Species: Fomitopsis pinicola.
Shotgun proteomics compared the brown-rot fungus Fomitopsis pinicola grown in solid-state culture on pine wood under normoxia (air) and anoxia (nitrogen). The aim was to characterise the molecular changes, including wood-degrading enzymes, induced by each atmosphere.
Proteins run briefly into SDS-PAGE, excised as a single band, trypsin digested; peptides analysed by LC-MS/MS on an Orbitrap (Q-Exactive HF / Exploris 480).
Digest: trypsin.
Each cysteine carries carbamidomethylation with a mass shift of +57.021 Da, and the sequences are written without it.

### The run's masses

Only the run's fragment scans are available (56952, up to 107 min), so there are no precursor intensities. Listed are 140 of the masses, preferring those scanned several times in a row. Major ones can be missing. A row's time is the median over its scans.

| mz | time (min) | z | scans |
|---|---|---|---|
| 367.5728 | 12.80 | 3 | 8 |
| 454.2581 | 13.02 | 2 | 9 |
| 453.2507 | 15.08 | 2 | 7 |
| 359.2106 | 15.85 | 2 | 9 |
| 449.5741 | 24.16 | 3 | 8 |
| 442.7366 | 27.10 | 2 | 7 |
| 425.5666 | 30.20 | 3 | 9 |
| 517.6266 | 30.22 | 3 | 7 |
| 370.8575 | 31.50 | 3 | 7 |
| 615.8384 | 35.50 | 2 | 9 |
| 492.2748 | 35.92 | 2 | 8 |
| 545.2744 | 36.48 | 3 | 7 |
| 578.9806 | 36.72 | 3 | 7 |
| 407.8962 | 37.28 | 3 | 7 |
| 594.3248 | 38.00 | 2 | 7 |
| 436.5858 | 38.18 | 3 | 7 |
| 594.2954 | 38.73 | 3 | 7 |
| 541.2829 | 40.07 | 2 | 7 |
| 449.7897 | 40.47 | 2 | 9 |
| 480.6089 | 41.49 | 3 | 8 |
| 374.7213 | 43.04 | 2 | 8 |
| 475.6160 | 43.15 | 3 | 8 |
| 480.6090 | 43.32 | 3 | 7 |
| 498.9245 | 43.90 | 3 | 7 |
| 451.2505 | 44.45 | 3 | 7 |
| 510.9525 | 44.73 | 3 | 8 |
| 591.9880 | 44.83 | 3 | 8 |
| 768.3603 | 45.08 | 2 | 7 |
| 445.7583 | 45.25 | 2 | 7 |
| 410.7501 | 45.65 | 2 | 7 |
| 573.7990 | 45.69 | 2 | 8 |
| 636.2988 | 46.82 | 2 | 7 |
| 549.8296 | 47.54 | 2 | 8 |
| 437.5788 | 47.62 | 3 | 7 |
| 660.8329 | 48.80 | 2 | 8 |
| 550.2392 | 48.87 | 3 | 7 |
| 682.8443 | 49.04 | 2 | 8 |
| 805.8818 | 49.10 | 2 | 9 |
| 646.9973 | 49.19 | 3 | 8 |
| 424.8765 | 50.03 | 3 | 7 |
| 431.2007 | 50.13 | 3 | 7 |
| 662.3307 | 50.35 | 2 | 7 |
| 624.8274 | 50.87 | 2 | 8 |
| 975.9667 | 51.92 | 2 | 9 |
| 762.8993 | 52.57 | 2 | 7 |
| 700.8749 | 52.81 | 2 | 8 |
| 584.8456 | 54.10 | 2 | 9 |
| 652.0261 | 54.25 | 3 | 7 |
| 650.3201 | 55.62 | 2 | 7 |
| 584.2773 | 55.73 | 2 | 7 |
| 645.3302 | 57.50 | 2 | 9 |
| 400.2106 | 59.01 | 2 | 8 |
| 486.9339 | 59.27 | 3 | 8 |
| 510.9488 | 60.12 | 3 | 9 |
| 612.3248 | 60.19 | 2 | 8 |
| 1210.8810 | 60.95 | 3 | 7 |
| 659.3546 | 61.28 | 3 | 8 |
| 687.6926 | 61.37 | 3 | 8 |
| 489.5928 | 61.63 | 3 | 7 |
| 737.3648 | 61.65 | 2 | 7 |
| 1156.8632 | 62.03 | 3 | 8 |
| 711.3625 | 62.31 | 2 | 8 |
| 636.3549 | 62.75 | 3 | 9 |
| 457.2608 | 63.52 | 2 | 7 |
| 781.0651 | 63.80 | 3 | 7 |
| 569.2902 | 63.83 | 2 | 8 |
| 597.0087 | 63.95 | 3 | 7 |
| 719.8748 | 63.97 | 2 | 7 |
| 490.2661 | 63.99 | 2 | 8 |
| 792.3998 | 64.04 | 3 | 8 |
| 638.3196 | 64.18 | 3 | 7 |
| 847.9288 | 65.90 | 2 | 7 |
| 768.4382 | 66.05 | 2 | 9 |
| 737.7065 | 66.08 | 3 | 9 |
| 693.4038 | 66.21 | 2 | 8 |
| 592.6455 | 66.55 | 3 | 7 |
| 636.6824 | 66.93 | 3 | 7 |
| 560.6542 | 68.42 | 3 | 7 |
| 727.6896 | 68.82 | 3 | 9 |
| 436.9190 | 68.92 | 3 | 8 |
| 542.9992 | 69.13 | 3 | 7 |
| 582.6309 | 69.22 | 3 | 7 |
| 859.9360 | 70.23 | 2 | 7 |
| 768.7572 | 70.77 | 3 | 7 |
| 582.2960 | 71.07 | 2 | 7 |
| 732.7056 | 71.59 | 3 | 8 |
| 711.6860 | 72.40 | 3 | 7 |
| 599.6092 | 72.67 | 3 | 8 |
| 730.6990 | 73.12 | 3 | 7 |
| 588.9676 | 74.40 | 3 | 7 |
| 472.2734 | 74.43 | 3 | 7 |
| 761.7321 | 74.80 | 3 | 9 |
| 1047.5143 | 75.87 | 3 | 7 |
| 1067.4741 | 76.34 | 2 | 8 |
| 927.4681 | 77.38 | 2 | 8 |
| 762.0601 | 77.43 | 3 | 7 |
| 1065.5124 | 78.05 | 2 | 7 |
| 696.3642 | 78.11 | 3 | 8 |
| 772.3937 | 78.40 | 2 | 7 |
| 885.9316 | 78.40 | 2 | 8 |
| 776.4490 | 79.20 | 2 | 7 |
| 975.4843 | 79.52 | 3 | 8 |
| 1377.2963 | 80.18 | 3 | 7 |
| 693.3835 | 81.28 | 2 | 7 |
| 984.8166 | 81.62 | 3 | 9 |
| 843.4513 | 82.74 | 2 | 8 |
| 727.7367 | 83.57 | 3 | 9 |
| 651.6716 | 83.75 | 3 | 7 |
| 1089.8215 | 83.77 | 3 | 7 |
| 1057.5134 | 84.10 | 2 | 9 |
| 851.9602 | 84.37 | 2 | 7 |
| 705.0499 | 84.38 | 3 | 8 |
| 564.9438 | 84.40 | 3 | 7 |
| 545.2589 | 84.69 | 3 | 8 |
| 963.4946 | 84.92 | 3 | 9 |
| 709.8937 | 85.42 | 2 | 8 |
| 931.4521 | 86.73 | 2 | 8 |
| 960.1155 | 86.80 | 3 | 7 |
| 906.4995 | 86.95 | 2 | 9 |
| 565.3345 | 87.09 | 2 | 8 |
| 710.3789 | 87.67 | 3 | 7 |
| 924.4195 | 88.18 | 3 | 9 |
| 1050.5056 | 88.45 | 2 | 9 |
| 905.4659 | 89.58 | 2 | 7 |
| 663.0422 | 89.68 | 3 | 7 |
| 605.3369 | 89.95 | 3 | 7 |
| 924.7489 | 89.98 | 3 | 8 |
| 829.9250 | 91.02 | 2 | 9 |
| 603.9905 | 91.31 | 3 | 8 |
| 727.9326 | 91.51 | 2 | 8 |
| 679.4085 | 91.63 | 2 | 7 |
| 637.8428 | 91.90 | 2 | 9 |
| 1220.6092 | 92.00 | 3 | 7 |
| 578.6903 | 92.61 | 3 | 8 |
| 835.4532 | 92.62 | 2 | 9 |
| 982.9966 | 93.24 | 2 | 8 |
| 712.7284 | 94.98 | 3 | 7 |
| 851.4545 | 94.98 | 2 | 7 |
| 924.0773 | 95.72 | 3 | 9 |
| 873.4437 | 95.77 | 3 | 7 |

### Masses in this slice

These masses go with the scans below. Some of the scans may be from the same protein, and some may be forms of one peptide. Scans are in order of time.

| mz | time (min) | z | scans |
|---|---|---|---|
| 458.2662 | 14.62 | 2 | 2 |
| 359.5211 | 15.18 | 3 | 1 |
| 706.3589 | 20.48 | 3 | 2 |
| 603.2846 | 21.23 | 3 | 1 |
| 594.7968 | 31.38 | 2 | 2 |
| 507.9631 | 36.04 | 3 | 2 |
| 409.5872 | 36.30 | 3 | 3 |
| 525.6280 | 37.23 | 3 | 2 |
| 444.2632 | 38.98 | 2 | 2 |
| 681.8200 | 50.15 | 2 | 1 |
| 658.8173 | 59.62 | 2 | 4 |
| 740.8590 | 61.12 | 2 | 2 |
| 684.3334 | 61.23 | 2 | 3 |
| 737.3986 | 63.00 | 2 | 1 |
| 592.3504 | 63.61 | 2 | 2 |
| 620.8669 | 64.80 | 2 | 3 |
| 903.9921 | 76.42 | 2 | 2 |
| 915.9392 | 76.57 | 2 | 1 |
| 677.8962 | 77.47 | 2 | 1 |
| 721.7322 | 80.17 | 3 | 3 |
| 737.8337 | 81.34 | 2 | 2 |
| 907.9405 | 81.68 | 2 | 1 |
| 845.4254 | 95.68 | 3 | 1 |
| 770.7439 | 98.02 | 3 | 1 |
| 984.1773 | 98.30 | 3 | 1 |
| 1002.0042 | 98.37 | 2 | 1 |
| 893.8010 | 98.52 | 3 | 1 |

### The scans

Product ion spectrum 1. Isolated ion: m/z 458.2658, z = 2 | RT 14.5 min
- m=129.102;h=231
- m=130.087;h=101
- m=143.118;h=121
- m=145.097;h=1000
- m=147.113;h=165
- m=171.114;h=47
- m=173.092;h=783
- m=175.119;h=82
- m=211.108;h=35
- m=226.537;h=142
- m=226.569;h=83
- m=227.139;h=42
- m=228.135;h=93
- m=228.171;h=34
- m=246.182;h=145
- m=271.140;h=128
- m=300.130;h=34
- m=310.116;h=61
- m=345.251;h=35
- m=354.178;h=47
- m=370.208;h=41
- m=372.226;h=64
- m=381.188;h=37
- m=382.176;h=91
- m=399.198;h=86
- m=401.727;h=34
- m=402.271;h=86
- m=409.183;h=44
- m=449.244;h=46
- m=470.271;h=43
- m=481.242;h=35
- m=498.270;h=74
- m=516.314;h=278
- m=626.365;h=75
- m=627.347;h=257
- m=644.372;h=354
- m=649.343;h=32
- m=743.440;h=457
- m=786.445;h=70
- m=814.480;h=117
Suggested sequence: TAVQNGVVK
Confidence: 99%
Alternative assignments: none
Source protein: Fructose-bisphosphate aldolase (FOMPIDRAFT_1050906, S8FLI7, Fomitopsis schrenkii)
Peak labels: 147.11 [y1]; 246.18 [y2]; 345.25 [y3]; 402.27 [y4]; 516.31 [y5]; 644.37 [y6]; 743.44 [y7]; 372.23 [y7++]; 814.48 [y8]; 173.09 [b2]; 129.10 [y1-H2O]; 130.09 [y1-NH3]; 228.17 [y2-H2O]; 627.35 [y6-NH3]; 145.10 [a2]; 143.12 [internal-AV-CO]; 171.11 [internal-AV]; 228.14 [internal-VQ]; 271.14 [internal-NGV]; 300.13 [internal-QNG]; 370.21 [internal-NGVV]; 399.20 [internal-VQNG]

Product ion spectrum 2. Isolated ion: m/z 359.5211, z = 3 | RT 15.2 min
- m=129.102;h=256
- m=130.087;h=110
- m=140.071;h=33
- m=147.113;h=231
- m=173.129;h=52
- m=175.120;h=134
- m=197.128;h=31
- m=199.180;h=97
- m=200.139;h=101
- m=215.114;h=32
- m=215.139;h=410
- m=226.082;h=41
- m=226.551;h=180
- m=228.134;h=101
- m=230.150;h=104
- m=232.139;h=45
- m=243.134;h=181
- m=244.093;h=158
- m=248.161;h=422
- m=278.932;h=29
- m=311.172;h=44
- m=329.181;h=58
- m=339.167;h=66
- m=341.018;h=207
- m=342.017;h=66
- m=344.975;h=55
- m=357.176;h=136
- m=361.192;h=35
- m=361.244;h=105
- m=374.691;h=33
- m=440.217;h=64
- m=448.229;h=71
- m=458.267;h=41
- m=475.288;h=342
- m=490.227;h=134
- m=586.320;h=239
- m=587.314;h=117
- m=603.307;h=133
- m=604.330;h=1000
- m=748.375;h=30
Suggested sequence: QTVGDKSWR
Confidence: 90%
Alternative assignments: none
Source protein: ARM repeat-containing protein (FOMPIDRAFT_1021981, S8FSW9, Fomitopsis schrenkii)
Peak labels: 175.12 [y1]; 361.19 [y2]; 448.23 [y3]; 748.38 [y6]; 374.69 [y6++]; 329.18 [b3]; 311.17 [b3-H2O]

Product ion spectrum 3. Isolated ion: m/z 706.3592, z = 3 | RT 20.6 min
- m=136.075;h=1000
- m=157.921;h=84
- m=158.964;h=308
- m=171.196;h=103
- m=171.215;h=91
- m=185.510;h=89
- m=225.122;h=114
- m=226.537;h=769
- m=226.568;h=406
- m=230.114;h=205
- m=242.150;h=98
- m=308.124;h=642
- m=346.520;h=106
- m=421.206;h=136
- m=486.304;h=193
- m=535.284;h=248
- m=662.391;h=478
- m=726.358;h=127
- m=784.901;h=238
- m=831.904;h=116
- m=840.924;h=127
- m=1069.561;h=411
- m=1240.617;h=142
Suggested sequence: SGYLQTQVGNPDGADKPNKK
Confidence: 90%
Alternative assignments: none
Source protein: Fructose-bisphosphate aldolase (FOMPIDRAFT_1050906, S8FLI7, Fomitopsis schrenkii)
Peak labels: 486.30 [y4]; 1069.56 [y10]; 535.28 [y10++]; 1240.62 [y12]; 784.90 [y15++]; 308.12 [b3]; 421.21 [b4]; 230.11 [internal-QT]; 242.15 [internal-LQ]; 136.08 [immonium Y]

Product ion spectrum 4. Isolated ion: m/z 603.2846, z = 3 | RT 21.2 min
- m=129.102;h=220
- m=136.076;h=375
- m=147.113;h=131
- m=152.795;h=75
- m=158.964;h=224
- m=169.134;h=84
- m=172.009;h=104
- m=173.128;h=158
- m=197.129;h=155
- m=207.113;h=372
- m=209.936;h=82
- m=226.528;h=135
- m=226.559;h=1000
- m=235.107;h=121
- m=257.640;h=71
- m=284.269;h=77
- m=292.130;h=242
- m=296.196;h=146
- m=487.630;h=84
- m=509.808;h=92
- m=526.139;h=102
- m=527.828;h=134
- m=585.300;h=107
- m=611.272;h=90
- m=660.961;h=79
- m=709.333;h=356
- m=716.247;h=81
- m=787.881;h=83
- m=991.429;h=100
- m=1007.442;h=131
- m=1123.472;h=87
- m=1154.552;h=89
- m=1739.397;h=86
Suggested sequence: AYGVPVVMHSDHCAHK
Confidence: 90%
Alternative assignments: none
Source protein: Fructose-bisphosphate aldolase (FOMPIDRAFT_1050906, S8FLI7, Fomitopsis schrenkii)
Peak labels: 147.11 [y1]; 991.43 [y8]; 611.27 [y10++]; 709.33 [y12++]; 235.11 [b2]; 292.13 [b3]; 129.10 [y1-H2O]; 207.11 [a2]; 296.20 [internal-VPV]; 136.08 [immonium Y]

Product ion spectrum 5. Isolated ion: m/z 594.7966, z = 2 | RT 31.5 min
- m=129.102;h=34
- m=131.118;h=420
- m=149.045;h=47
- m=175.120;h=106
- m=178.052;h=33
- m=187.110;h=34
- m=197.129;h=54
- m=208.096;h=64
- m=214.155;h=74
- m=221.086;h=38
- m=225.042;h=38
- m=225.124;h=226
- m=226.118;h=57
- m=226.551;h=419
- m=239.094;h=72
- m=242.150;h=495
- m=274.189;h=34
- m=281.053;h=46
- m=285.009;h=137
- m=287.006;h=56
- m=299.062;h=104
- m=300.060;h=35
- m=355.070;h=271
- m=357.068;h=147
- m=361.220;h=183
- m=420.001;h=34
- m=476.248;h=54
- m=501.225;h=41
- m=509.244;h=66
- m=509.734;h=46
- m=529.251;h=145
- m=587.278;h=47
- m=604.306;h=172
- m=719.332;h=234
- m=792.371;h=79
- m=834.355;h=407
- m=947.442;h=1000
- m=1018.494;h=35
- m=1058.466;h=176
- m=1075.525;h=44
Suggested sequence: LQLDDQDSVR
Confidence: 99%
Alternative assignments: none
Source protein: ARM repeat-containing protein (FOMPIDRAFT_1021981, S8FSW9, Fomitopsis schrenkii)
Peak labels: 175.12 [y1]; 274.19 [y2]; 361.22 [y3]; 476.25 [y4]; 604.31 [y5]; 719.33 [y6]; 834.36 [y7]; 947.44 [y8]; 242.15 [b2]; 587.28 [y5-NH3]; 1058.47 [y9-NH3]; 529.25 [y9-H2O++]; 225.12 [b2-NH3]; 214.16 [a2]; 187.11 [internal-SV]

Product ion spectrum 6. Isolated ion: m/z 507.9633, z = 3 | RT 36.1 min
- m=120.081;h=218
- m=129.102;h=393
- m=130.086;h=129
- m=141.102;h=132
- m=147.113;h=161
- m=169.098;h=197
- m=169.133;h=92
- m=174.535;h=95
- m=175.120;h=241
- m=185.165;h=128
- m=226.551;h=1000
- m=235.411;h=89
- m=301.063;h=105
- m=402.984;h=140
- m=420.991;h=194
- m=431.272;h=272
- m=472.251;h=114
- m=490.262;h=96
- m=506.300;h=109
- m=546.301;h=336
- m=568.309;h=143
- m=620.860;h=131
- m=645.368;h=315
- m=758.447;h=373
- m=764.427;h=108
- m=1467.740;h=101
Suggested sequence: APIGTAGPVLVDGAKR
Confidence: 99%
Alternative assignments: none
Source protein: Alpha-L-rhamnosidase six-hairpin glycosidase domain-containing protein (FOMPIDRAFT_145400, S8DQD7, Fomitopsis schrenkii)
Peak labels: 175.12 [y1]; 431.27 [y4]; 546.30 [y5]; 645.37 [y6]; 758.45 [y7]; 506.30 [y10++]; 620.86 [y13++]; 169.10 [b2]; 568.31 [b7]; 764.43 [b9]; 141.10 [a2]

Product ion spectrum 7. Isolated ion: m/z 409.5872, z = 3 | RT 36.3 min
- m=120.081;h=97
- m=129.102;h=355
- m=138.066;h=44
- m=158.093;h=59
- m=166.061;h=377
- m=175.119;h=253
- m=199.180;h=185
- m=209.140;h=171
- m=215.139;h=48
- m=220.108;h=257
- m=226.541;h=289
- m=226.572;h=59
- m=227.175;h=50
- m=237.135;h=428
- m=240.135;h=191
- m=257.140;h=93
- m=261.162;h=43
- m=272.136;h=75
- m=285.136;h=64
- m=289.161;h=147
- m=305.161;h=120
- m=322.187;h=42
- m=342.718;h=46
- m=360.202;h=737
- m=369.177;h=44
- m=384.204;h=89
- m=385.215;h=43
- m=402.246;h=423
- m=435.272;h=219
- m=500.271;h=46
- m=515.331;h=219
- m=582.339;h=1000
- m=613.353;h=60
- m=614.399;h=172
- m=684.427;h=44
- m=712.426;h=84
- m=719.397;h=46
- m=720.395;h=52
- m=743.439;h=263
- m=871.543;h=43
Suggested sequence: LLEKEVILNR
Confidence: 99%
Alternative assignments: none
Source protein: ARM repeat-containing protein (FOMPIDRAFT_1021981, S8FSW9, Fomitopsis schrenkii)
Peak labels: 175.12 [y1]; 289.16 [y2]; 402.25 [y3]; 515.33 [y4]; 614.40 [y5]; 743.44 [y6]; 871.54 [y7]; 227.18 [b2]; 613.35 [b5]; 712.43 [b6]; 158.09 [y1-NH3]; 272.14 [y2-NH3]; 385.22 [y3-NH3]; 199.18 [a2]; 684.43 [a6]; 500.27 [internal-LEKE]

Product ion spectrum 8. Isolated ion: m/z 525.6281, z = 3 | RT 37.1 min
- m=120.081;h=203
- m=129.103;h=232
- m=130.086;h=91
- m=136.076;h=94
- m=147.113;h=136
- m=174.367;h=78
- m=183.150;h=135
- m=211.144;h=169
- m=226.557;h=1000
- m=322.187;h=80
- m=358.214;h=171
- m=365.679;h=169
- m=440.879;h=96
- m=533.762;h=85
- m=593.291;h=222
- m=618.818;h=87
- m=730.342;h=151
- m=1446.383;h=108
Suggested sequence: KPLFLVFHGGSGSTK
Confidence: 90%
Alternative assignments: none
Source protein: Fructose-bisphosphate aldolase (FOMPIDRAFT_1050906, S8FLI7, Fomitopsis schrenkii)
Peak labels: 147.11 [y1]; 593.29 [y7]; 730.34 [y8]; 365.68 [y8++]; 618.82 [y12++]; 129.10 [y1-H2O]; 130.09 [y1-NH3]; 358.21 [internal-PLF]; 120.08 [immonium F]

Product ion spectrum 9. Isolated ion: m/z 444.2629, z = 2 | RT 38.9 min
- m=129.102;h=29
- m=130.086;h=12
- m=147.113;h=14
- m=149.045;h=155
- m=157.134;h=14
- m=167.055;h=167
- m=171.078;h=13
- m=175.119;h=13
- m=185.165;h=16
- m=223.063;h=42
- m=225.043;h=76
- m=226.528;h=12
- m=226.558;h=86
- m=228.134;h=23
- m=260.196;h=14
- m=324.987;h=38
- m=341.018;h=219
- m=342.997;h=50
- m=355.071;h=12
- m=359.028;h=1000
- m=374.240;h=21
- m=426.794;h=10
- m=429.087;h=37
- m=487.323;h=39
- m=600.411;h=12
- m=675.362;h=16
Suggested sequence: ESAIINLK
Confidence: 90%
Alternative assignments: none
Source protein: ARM repeat-containing protein (FOMPIDRAFT_1021981, S8FSW9, Fomitopsis schrenkii)
Peak labels: 147.11 [y1]; 260.20 [y2]; 374.24 [y3]; 487.32 [y4]; 600.41 [y5]; 129.10 [y1-H2O]; 130.09 [y1-NH3]

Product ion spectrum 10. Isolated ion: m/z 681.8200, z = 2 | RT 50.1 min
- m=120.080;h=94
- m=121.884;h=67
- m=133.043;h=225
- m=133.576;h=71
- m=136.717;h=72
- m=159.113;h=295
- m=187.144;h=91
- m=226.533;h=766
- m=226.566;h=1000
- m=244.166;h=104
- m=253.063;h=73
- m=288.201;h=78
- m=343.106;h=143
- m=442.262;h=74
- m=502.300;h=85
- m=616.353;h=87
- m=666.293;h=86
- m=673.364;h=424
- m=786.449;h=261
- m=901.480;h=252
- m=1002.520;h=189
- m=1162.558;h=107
Suggested sequence: EACTDLGNVDRL
Confidence: 99%
Alternative assignments: none
Source protein: Fructose-bisphosphate aldolase (FOMPIDRAFT_1050906, S8FLI7, Fomitopsis schrenkii)
Peak labels: 288.20 [y2]; 502.30 [y4]; 616.35 [y5]; 673.36 [y6]; 786.45 [y7]; 901.48 [y8]; 1002.52 [y9]; 1162.56 [y10]; 343.11 [b3-H2O]; 133.04 [immonium C(cam)]

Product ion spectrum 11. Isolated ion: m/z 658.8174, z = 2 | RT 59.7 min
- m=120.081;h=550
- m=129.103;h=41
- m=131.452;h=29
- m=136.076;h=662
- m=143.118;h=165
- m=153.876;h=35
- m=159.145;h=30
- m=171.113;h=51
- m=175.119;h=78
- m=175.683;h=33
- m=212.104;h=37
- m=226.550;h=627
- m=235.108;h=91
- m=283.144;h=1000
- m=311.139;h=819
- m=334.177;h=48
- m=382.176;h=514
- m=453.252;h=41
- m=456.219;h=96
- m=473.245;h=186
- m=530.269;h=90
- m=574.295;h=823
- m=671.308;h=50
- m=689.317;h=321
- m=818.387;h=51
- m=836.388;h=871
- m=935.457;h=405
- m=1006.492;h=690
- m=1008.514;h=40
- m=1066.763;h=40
Suggested sequence: FYAVFDTPNSR
Confidence: 99%
Alternative assignments: none
Source protein: Acid protease (DAEQUDRAFT_788898, A0A165PWS0, Daedalea quercina)
Peak labels: 175.12 [y1]; 473.25 [y4]; 574.30 [y5]; 689.32 [y6]; 836.39 [y7]; 935.46 [y8]; 1006.49 [y9]; 311.14 [b2]; 382.18 [b3]; 456.22 [y4-NH3]; 671.31 [y6-H2O]; 283.14 [a2]; 143.12 [internal-AV-CO]; 171.11 [internal-AV]; 212.10 [internal-PN]; 235.11 [internal-YA]; 334.18 [internal-YAV]; 120.08 [immonium F]; 136.08 [immonium Y]

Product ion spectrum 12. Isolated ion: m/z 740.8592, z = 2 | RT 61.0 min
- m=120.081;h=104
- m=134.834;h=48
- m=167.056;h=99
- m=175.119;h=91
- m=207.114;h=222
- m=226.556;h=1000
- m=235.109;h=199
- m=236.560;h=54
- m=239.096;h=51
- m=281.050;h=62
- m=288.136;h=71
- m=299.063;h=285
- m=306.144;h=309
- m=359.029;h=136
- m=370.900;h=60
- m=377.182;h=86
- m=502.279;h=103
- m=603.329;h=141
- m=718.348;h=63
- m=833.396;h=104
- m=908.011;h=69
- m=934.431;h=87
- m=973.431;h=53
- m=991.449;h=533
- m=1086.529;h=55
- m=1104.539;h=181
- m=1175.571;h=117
Suggested sequence: SFAALGTDDTPMVR
Confidence: 99%
Alternative assignments: none
Source protein: ARM repeat-containing protein (FOMPIDRAFT_1021981, S8FSW9, Fomitopsis schrenkii)
Peak labels: 175.12 [y1]; 502.28 [y4]; 603.33 [y5]; 718.35 [y6]; 934.43 [y8]; 991.45 [y9]; 1104.54 [y10]; 1175.57 [y11]; 235.11 [b2]; 306.14 [b3]; 377.18 [b4]; 973.43 [y9-H2O]; 1086.53 [y10-H2O]; 288.14 [b3-H2O]; 207.11 [a2]; 120.08 [immonium F]

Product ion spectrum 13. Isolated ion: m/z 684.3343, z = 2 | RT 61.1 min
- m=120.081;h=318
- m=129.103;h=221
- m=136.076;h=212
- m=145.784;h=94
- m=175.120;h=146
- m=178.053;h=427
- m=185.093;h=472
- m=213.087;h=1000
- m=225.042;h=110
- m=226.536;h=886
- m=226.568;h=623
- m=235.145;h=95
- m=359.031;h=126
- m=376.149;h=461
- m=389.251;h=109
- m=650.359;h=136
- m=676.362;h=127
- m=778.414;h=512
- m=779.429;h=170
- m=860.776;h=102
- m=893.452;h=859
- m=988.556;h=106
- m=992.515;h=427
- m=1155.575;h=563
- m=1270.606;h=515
Suggested sequence: PDYVDQNFLTR
Confidence: 99%
Alternative assignments: none
Source protein: Alpha-L-rhamnosidase six-hairpin glycosidase domain-containing protein (FOMPIDRAFT_145400, S8DQD7, Fomitopsis schrenkii)
Peak labels: 175.12 [y1]; 389.25 [y3]; 650.36 [y5]; 778.41 [y6]; 893.45 [y7]; 992.52 [y8]; 1155.58 [y9]; 1270.61 [y10]; 213.09 [b2]; 376.15 [b3]; 185.09 [a2]; 120.08 [immonium F]; 136.08 [immonium Y]

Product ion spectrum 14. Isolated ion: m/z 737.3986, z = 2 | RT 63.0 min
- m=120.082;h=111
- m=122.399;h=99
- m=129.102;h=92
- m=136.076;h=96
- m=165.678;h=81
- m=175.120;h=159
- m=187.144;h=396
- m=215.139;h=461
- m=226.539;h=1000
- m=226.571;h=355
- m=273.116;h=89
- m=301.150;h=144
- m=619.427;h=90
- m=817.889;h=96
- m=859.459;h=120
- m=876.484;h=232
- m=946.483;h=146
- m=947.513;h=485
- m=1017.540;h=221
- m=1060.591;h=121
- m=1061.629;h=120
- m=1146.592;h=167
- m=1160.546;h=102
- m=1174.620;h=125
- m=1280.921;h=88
Suggested sequence: TLLEASASVANLER
Confidence: 90%
Alternative assignments: none
Source protein: Uncharacterized protein (FOMPIDRAFT_1144623, S8FU09, Fomitopsis schrenkii)
Peak labels: 175.12 [y1]; 859.46 [y8]; 946.48 [y9]; 1017.54 [y10]; 1146.59 [y11]; 215.14 [b2]; 187.14 [a2]

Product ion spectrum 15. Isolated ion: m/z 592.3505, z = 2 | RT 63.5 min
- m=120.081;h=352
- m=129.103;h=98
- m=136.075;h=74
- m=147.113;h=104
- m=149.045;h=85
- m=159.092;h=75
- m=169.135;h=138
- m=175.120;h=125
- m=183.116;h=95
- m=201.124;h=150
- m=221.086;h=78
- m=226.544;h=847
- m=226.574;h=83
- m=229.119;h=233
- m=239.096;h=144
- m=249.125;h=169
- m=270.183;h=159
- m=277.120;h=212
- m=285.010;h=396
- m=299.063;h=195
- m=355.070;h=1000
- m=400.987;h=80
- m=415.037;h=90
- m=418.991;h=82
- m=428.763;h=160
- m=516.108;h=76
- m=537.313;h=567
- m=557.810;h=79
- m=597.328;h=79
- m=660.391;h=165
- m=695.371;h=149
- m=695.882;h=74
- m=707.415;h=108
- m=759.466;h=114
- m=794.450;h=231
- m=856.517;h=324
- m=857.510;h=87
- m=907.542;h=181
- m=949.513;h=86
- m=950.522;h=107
Suggested sequence: LDVPVATEVIK
Confidence: 99%
Alternative assignments: none
Source protein: ATP-grasp domain-containing protein (FOMPIDRAFT_50734, S8EG10, Fomitopsis schrenkii)
Peak labels: 147.11 [y1]; 660.39 [y6]; 759.47 [y7]; 856.52 [y8]; 428.76 [y8++]; 229.12 [b2]; 129.10 [y1-H2O]; 201.12 [a2]

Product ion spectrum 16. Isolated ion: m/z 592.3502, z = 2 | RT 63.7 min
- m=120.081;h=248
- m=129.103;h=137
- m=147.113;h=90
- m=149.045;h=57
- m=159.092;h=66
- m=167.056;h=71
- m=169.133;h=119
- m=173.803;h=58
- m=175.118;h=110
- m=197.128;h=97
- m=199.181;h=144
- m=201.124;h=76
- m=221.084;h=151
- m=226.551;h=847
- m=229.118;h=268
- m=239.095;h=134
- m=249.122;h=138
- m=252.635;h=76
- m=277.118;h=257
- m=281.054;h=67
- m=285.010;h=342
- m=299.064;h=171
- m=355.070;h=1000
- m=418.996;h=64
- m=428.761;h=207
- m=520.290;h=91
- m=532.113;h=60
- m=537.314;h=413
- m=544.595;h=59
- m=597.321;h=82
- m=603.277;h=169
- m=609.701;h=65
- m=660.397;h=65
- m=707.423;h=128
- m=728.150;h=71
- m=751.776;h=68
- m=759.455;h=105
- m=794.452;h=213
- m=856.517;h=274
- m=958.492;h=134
The same precursor as scan 15 and at about the same time. Shared peaks include scan 15's b2, y1, y6, y7, y8 and y8++.
Suggested sequence: LDVPVATEVIK
Confidence: 99%
Alternative assignments: none
Source protein: ATP-grasp domain-containing protein (FOMPIDRAFT_50734, S8EG10, Fomitopsis schrenkii)
Peak labels: 147.11 [y1]; 660.40 [y6]; 759.46 [y7]; 856.52 [y8]; 428.76 [y8++]; 229.12 [b2]; 129.10 [y1-H2O]; 201.12 [a2]

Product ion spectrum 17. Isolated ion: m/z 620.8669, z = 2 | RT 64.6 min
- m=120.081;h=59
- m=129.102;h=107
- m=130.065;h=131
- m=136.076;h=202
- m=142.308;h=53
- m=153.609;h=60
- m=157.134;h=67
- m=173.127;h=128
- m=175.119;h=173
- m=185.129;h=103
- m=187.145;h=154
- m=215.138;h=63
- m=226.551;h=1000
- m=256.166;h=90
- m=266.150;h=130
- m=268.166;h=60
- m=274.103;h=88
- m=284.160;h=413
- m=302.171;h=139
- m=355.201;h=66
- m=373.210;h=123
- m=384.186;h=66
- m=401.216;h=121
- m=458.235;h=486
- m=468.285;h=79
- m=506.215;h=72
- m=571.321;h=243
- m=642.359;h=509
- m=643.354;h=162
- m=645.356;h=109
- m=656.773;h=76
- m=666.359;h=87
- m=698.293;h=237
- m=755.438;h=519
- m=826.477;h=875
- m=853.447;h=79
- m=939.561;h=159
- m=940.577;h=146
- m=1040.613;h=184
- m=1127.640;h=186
Suggested sequence: ISTIALALGPER
Confidence: 99%
Alternative assignments: none
Source protein: ARM repeat-containing protein (FOMPIDRAFT_1021981, S8FSW9, Fomitopsis schrenkii)
Peak labels: 175.12 [y1]; 401.22 [y3]; 458.24 [y4]; 571.32 [y5]; 642.36 [y6]; 755.44 [y7]; 826.48 [y8]; 939.56 [y9]; 1040.61 [y10]; 1127.64 [y11]; 302.17 [b3]; 384.19 [y3-NH3]; 284.16 [b3-H2O]; 468.29 [b5-H2O]; 173.13 [a2]; 157.13 [internal-IA-CO]; 185.13 [internal-IA]; 187.15 [internal-TI-CO]; 215.14 [internal-TI]; 256.17 [internal-ALA]; 268.17 [internal-LGP]; 373.21 [internal-STIA]

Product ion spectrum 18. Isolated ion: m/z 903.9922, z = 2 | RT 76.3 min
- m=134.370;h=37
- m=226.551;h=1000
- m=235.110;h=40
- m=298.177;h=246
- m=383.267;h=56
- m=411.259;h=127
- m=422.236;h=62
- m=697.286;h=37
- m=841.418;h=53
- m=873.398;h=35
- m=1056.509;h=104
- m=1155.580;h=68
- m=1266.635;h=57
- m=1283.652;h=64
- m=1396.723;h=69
Suggested sequence: SPIIIQVSQGGAAYFAGK
Confidence: 90%
Alternative assignments: none
Source protein: Fructose-bisphosphate aldolase (FOMPIDRAFT_1050906, S8FLI7, Fomitopsis schrenkii)
Peak labels: 422.24 [y4]; 841.42 [y9]; 1056.51 [y11]; 1155.58 [y12]; 1283.65 [y13]; 1396.72 [y14]; 298.18 [b3]; 411.26 [b4]; 383.27 [a4]

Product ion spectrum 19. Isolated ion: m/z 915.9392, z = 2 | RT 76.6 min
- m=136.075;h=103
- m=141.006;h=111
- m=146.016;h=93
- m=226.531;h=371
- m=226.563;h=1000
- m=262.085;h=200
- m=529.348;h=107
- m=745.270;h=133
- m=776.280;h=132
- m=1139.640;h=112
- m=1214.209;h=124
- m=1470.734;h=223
Suggested sequence: M[Oxidation]NVDTDTQFAYLAGIR
Confidence: 90%
Alternative assignments: none
Source protein: Fructose-bisphosphate aldolase (FOMPIDRAFT_1050906, S8FLI7, Fomitopsis schrenkii)
Peak labels: 529.35 [y5]; 1139.64 [y10]; 1470.73 [y13]; 262.09 [b2]; 776.28 [b7-NH3]; 136.08 [immonium Y]

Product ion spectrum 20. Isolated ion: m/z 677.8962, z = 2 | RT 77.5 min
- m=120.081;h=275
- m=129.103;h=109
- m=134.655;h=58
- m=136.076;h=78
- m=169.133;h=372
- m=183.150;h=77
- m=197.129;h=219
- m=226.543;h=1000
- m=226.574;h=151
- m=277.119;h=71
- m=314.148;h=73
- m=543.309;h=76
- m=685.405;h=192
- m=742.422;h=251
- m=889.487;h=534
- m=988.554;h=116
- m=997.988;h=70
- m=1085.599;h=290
Suggested sequence: VGIPVFGPSALAAR
Confidence: 90%
Alternative assignments: none
Source protein: ATP-grasp domain-containing protein (FOMPIDRAFT_50734, S8EG10, Fomitopsis schrenkii)
Peak labels: 685.41 [y7]; 742.42 [y8]; 889.49 [y9]; 988.55 [y10]; 1085.60 [y11]; 543.31 [y11++]; 129.10 [a2]; 169.13 [internal-PV-CO]; 197.13 [internal-PV]; 120.08 [immonium F]

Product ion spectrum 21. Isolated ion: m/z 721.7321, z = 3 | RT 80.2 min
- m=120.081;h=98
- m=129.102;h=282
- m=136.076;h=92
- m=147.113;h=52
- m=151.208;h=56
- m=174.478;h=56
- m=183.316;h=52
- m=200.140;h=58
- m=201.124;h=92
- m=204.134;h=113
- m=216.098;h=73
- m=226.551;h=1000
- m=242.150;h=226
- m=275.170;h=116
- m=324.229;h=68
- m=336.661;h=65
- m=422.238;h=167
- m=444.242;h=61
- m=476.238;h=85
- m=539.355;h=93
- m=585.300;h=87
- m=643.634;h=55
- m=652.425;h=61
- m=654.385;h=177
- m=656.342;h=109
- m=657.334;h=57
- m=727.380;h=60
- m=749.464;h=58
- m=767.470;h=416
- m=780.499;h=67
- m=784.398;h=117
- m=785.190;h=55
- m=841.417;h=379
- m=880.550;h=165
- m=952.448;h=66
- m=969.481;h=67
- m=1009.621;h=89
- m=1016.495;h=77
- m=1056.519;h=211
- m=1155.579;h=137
Against scan 18, this peptide measures about 356.20 Da heavier. Recurring here: that scan's y4, y9, y11 and y12. Shifted by that mass: that scan's b3 to 654.39 (b6 here), b4 to 767.47 (b7 here).
Suggested sequence: DIKSPIIIQVSQGGAAYFAGK
Confidence: 99%
Alternative assignments: none
Source protein: Fructose-bisphosphate aldolase (FOMPIDRAFT_1050906, S8FLI7, Fomitopsis schrenkii)
Peak labels: 147.11 [y1]; 204.13 [y2]; 275.17 [y3]; 422.24 [y4]; 585.30 [y5]; 656.34 [y6]; 727.38 [y7]; 784.40 [y8]; 841.42 [y9]; 969.48 [y10]; 1056.52 [y11]; 1155.58 [y12]; 444.24 [b4]; 654.39 [b6]; 767.47 [b7]; 880.55 [b8]; 129.10 [y1-H2O]; 952.45 [y10-NH3]; 749.46 [b7-H2O]; 201.12 [a2]; 216.10 [internal-SQ]; 242.15 [internal-IQ]; 324.23 [internal-PII]; 120.08 [immonium F]; 136.08 [immonium Y]

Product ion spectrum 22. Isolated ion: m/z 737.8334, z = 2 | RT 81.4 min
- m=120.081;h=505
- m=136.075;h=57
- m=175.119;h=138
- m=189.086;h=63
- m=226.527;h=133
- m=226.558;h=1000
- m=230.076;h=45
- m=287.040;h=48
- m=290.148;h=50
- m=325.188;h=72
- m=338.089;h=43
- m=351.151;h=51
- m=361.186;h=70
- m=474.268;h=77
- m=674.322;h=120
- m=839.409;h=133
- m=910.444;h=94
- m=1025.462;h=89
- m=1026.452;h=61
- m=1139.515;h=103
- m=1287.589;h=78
Suggested sequence: STFNDAFW[Dioxidation]LADR
Confidence: 90%
Alternative assignments: none
Source protein: Alpha-L-rhamnosidase six-hairpin glycosidase domain-containing protein (FOMPIDRAFT_145400, S8DQD7, Fomitopsis schrenkii)
Peak labels: 175.12 [y1]; 290.15 [y2]; 361.19 [y3]; 474.27 [y4]; 839.41 [y6]; 910.44 [y7]; 1025.46 [y8]; 1139.52 [y9]; 189.09 [b2]; 674.32 [y5-H2O]; 230.08 [internal-ND]; 120.08 [immonium F]

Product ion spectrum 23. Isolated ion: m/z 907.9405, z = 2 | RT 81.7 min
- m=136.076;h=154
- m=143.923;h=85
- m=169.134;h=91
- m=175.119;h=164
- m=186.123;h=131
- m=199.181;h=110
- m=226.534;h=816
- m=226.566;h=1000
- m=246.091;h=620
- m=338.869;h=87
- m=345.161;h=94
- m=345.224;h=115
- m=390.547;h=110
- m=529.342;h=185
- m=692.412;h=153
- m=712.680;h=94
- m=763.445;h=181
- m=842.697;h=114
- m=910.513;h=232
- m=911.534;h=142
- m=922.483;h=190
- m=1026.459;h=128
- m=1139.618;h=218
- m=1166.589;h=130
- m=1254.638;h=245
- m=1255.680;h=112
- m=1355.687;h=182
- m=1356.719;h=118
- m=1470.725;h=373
Against scan 19, the neutral mass is about 16.00 Da lighter. Shared peaks include that scan's y5, y10 and y13. Moved by the same mass: that scan's b2 to 246.09.
Suggested sequence: MNVDTDTQFAYLAGIR
Confidence: 99%
Alternative assignments: none
Source protein: Fructose-bisphosphate aldolase (FOMPIDRAFT_1050906, S8FLI7, Fomitopsis schrenkii)
Peak labels: 175.12 [y1]; 345.22 [y3]; 529.34 [y5]; 692.41 [y6]; 763.45 [y7]; 910.51 [y8]; 1139.62 [y10]; 1254.64 [y11]; 1355.69 [y12]; 1470.73 [y13]; 246.09 [b2]; 345.16 [b3]; 136.08 [immonium Y]

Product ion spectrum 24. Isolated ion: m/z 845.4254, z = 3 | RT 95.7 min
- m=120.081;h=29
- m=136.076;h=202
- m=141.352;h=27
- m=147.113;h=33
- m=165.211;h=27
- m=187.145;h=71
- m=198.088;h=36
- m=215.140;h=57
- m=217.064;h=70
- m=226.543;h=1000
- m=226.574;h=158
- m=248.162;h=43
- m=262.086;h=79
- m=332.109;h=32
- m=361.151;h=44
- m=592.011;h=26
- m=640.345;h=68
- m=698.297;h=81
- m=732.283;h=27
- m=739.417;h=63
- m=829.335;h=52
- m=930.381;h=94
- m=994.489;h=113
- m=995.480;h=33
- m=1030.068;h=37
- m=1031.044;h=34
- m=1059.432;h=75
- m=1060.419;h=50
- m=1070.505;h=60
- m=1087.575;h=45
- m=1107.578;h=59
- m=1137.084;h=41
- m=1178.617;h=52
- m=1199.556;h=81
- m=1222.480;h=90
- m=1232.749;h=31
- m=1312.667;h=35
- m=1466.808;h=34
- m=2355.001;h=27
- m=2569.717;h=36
Suggested sequence: M[Oxidation]NVDTDTQFAYLAGIRDFVLTK
Confidence: 90%
Alternative assignments: none
Source protein: Fructose-bisphosphate aldolase (FOMPIDRAFT_1050906, S8FLI7, Fomitopsis schrenkii)
Peak labels: 147.11 [y1]; 248.16 [y2]; 1232.75 [y11]; 1466.81 [y13]; 1087.58 [y19++]; 1137.08 [y20++]; 262.09 [b2]; 361.15 [b3]; 198.09 [b2-CH4SO]; 120.08 [immonium F]; 136.08 [immonium Y]
Another precursor seems to contribute: HIFELVTDDELYETMCEYAR/3 at m/z 845.38, with 640.35 [b5]; 698.30 [y5]; 739.42 [b6]; 829.34 [y6]; 930.38 [y7]; 1059.43 [y8]; 1199.56 [b10]; 1222.48 [y9]

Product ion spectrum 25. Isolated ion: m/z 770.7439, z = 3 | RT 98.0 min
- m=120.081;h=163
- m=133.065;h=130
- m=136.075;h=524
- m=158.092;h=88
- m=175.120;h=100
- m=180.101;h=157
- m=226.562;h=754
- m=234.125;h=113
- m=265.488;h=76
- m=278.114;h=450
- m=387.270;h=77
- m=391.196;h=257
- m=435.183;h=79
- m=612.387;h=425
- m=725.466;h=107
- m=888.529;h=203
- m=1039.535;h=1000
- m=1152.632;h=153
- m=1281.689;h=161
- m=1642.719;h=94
Suggested sequence: ISAVMSTAQIEQYYIPLLNR
Confidence: 60%
Alternative assignments: none
Source protein: ARM repeat-containing protein (FOMPIDRAFT_1021981, S8FSW9, Fomitopsis schrenkii), if the peptide is right
Peak labels: 175.12 [y1]; 612.39 [y5]; 725.47 [y6]; 888.53 [y7]; 158.09 [y1-NH3]; 136.08 [immonium Y]

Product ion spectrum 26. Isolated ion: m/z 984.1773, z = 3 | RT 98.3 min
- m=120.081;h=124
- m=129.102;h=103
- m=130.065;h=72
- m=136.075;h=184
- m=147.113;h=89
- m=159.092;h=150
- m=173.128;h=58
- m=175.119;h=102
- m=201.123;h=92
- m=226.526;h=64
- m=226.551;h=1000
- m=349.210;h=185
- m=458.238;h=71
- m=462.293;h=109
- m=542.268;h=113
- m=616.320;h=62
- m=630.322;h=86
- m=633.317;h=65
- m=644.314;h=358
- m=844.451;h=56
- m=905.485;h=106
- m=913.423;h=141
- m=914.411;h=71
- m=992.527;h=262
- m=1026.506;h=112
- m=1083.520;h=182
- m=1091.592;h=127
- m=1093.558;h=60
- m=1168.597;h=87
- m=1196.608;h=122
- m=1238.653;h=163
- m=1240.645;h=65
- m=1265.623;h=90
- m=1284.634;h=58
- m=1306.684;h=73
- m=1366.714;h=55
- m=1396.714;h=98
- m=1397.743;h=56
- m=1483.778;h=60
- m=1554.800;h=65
Suggested sequence: DRSVWPGDLGISLSTQFVSTNDIITTK
Confidence: 99%
Alternative assignments: none
Source protein: Alpha-L-rhamnosidase six-hairpin glycosidase domain-containing protein (FOMPIDRAFT_145400, S8DQD7, Fomitopsis schrenkii)
Peak labels: 147.11 [y1]; 349.21 [y3]; 462.29 [y4]; 905.49 [y8]; 992.53 [y9]; 1091.59 [y10]; 1238.65 [y11]; 1366.71 [y12]; 1554.80 [y14]; 458.24 [b4]; 644.31 [b5]; 913.42 [b8]; 1026.51 [b9]; 1083.52 [b10]; 542.27 [b10++]; 1196.61 [b11]; 1396.71 [b13]; 1483.78 [b14]; 129.10 [y1-H2O]; 1265.62 [b12-H2O]; 633.32 [b12-H2O++]; 616.32 [a5]; 173.13 [internal-IS-CO]; 201.12 [internal-IS]; 120.08 [immonium F]; 159.09 [immonium W]

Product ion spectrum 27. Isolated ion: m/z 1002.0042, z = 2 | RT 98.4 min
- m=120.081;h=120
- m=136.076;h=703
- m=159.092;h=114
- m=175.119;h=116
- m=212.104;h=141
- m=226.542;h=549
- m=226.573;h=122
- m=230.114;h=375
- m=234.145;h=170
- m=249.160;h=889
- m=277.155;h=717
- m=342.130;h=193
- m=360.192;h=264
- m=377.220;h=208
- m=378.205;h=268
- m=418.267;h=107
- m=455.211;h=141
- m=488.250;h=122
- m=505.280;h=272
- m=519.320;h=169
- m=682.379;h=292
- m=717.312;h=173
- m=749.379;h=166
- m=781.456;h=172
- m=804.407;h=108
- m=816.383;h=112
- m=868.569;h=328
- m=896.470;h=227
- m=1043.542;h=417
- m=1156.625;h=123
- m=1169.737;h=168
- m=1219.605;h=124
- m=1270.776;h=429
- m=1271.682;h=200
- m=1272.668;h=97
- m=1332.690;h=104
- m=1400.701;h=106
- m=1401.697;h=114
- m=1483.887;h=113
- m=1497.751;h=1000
Suggested sequence: LYTQPEDIFDVYTALSK
Confidence: 99%
Alternative assignments: none
Source protein: Fructose-bisphosphate aldolase (FOMPIDRAFT_1050906, S8FLI7, Fomitopsis schrenkii)
Peak labels: 234.15 [y2]; 418.27 [y4]; 519.32 [y5]; 682.38 [y6]; 896.47 [y8]; 1043.54 [y9]; 1156.63 [y10]; 1400.70 [y12]; 1497.75 [y13]; 749.38 [y13++]; 277.16 [b2]; 378.21 [b3]; 804.41 [y14-H2O++]; 360.19 [b3-H2O]; 488.25 [b4-H2O]; 249.16 [a2]; 212.10 [internal-TQ-H2O]; 230.11 [internal-TQ]; 342.13 [internal-PED]; 455.21 [internal-PEDI]; 717.31 [internal-PEDIFD]; 120.08 [immonium F]; 136.08 [immonium Y]; 1401.70 [y12 isotope]

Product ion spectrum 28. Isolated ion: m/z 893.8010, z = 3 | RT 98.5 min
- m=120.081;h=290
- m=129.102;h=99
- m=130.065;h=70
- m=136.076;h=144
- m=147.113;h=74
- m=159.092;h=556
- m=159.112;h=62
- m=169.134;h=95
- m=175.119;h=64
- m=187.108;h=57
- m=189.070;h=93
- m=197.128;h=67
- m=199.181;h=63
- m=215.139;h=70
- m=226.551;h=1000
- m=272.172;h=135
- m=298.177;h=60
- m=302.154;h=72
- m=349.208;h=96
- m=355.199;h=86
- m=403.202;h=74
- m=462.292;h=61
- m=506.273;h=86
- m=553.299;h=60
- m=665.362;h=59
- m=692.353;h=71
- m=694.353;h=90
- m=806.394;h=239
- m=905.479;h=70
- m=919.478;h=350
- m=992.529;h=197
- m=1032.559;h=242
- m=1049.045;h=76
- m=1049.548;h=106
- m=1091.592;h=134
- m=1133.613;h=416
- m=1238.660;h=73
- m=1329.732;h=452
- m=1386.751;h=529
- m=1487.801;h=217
Compared with scan 26, this peptide measures about 271.13 Da lighter. Recurring here: scan 26's y1, y3, y4, y9, y10 and y11. Moved by the same mass: scan 26's b4 to 187.11 (b2 here).
Suggested sequence: SVWPGDLGISLSTQFVSTNDIITTK
Confidence: 90%
Alternative assignments: none
Source protein: Alpha-L-rhamnosidase six-hairpin glycosidase domain-containing protein (FOMPIDRAFT_145400, S8DQD7, Fomitopsis schrenkii)
Peak labels: 147.11 [y1]; 349.21 [y3]; 462.29 [y4]; 992.53 [y9]; 1091.59 [y10]; 1238.66 [y11]; 187.11 [b2]; 129.10 [y1-H2O]; 159.11 [a2]; 553.30 [internal-PGDLGI]; 120.08 [immonium F]; 159.09 [immonium W]

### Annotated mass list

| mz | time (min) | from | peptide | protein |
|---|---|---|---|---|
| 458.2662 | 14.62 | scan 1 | TAVQNGVVK | Fructose-bisphosphate aldolase (S8FLI7) |
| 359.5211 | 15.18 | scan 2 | QTVGDKSWR | ARM repeat-containing protein (S8FSW9) |
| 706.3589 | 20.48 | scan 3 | SGYLQTQVGNPDGADKPNKK | Fructose-bisphosphate aldolase (S8FLI7) |
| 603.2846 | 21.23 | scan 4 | AYGVPVVMHSDHCAHK | Fructose-bisphosphate aldolase (S8FLI7) |
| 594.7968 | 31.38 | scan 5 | LQLDDQDSVR | ARM repeat-containing protein (S8FSW9) |
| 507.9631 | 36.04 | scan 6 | APIGTAGPVLVDGAKR | Alpha-L-rhamnosidase six-hairpin glycosidase domain-containing protein (S8DQD7) |
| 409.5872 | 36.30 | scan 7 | LLEKEVILNR | ARM repeat-containing protein (S8FSW9) |
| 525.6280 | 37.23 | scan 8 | KPLFLVFHGGSGSTK | Fructose-bisphosphate aldolase (S8FLI7) |
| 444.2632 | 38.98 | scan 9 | ESAIINLK | ARM repeat-containing protein (S8FSW9) |
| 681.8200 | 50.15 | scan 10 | EACTDLGNVDRL | Fructose-bisphosphate aldolase (S8FLI7) |
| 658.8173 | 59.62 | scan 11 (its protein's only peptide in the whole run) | FYAVFDTPNSR | Acid protease (A0A165PWS0) (rests on one peptide) |
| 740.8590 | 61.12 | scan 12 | SFAALGTDDTPMVR | ARM repeat-containing protein (S8FSW9) |
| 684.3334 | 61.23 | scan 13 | PDYVDQNFLTR | Alpha-L-rhamnosidase six-hairpin glycosidase domain-containing protein (S8DQD7) |
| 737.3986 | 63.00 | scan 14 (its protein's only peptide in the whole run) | TLLEASASVANLER | Uncharacterized protein (S8FU09) (rests on one peptide) |
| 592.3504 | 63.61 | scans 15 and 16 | LDVPVATEVIK | ATP-grasp domain-containing protein (S8EG10) |
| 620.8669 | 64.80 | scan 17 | ISTIALALGPER | ARM repeat-containing protein (S8FSW9) |
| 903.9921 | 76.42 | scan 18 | SPIIIQVSQGGAAYFAGK | Fructose-bisphosphate aldolase (S8FLI7) |
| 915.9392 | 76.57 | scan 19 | M[Oxidation]NVDTDTQFAYLAGIR | Fructose-bisphosphate aldolase (S8FLI7) |
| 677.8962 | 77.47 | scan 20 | VGIPVFGPSALAAR | ATP-grasp domain-containing protein (S8EG10) |
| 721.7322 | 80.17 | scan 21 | DIKSPIIIQVSQGGAAYFAGK | Fructose-bisphosphate aldolase (S8FLI7) |
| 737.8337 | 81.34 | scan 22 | STFNDAFW[Dioxidation]LADR | Alpha-L-rhamnosidase six-hairpin glycosidase domain-containing protein (S8DQD7) |
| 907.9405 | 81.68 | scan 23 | MNVDTDTQFAYLAGIR | Fructose-bisphosphate aldolase (S8FLI7) |
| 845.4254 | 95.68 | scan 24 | M[Oxidation]NVDTDTQFAYLAGIRDFVLTK | Fructose-bisphosphate aldolase (S8FLI7) |
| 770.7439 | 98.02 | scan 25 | ISAVMSTAQIEQYYIPLLNR (uncertain) | ARM repeat-containing protein (S8FSW9), if the peptide is right |
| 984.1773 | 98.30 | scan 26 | DRSVWPGDLGISLSTQFVSTNDIITTK | Alpha-L-rhamnosidase six-hairpin glycosidase domain-containing protein (S8DQD7) |
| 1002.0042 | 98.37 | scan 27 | LYTQPEDIFDVYTALSK | Fructose-bisphosphate aldolase (S8FLI7) |
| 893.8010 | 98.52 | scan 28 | SVWPGDLGISLSTQFVSTNDIITTK | Alpha-L-rhamnosidase six-hairpin glycosidase domain-containing protein (S8DQD7) |

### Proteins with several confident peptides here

- Scans 1, 3, 4, 8, 10, 18, 19, 21, 23, 24 and 27: 10 peptides of Fructose-bisphosphate aldolase (FOMPIDRAFT_1050906, S8FLI7, Fomitopsis schrenkii). These scans cover residues 51-71, 98-113, 194-210, 255-269, 274-324 and 345-356 of its 356 residues.
- Scans 2, 5, 7, 9, 12 and 17: 6 peptides of ARM repeat-containing protein (FOMPIDRAFT_1021981, S8FSW9, Fomitopsis schrenkii). These scans cover residues 35-46, 170-183, 213-222, 251-259, 313-322 and 457-464 of its 593 residues. Scan 25 may belong here too.
- Scans 6, 13, 22, 26 and 28: 5 peptides of Alpha-L-rhamnosidase six-hairpin glycosidase domain-containing protein (FOMPIDRAFT_145400, S8DQD7, Fomitopsis schrenkii). These scans cover residues 192-202, 235-277 and 420-431 of its 672 residues.
- Scans 15, 16 and 20: 2 peptides of ATP-grasp domain-containing protein (FOMPIDRAFT_50734, S8EG10, Fomitopsis schrenkii). These scans cover residues 89-102 and 543-553 of its 781 residues.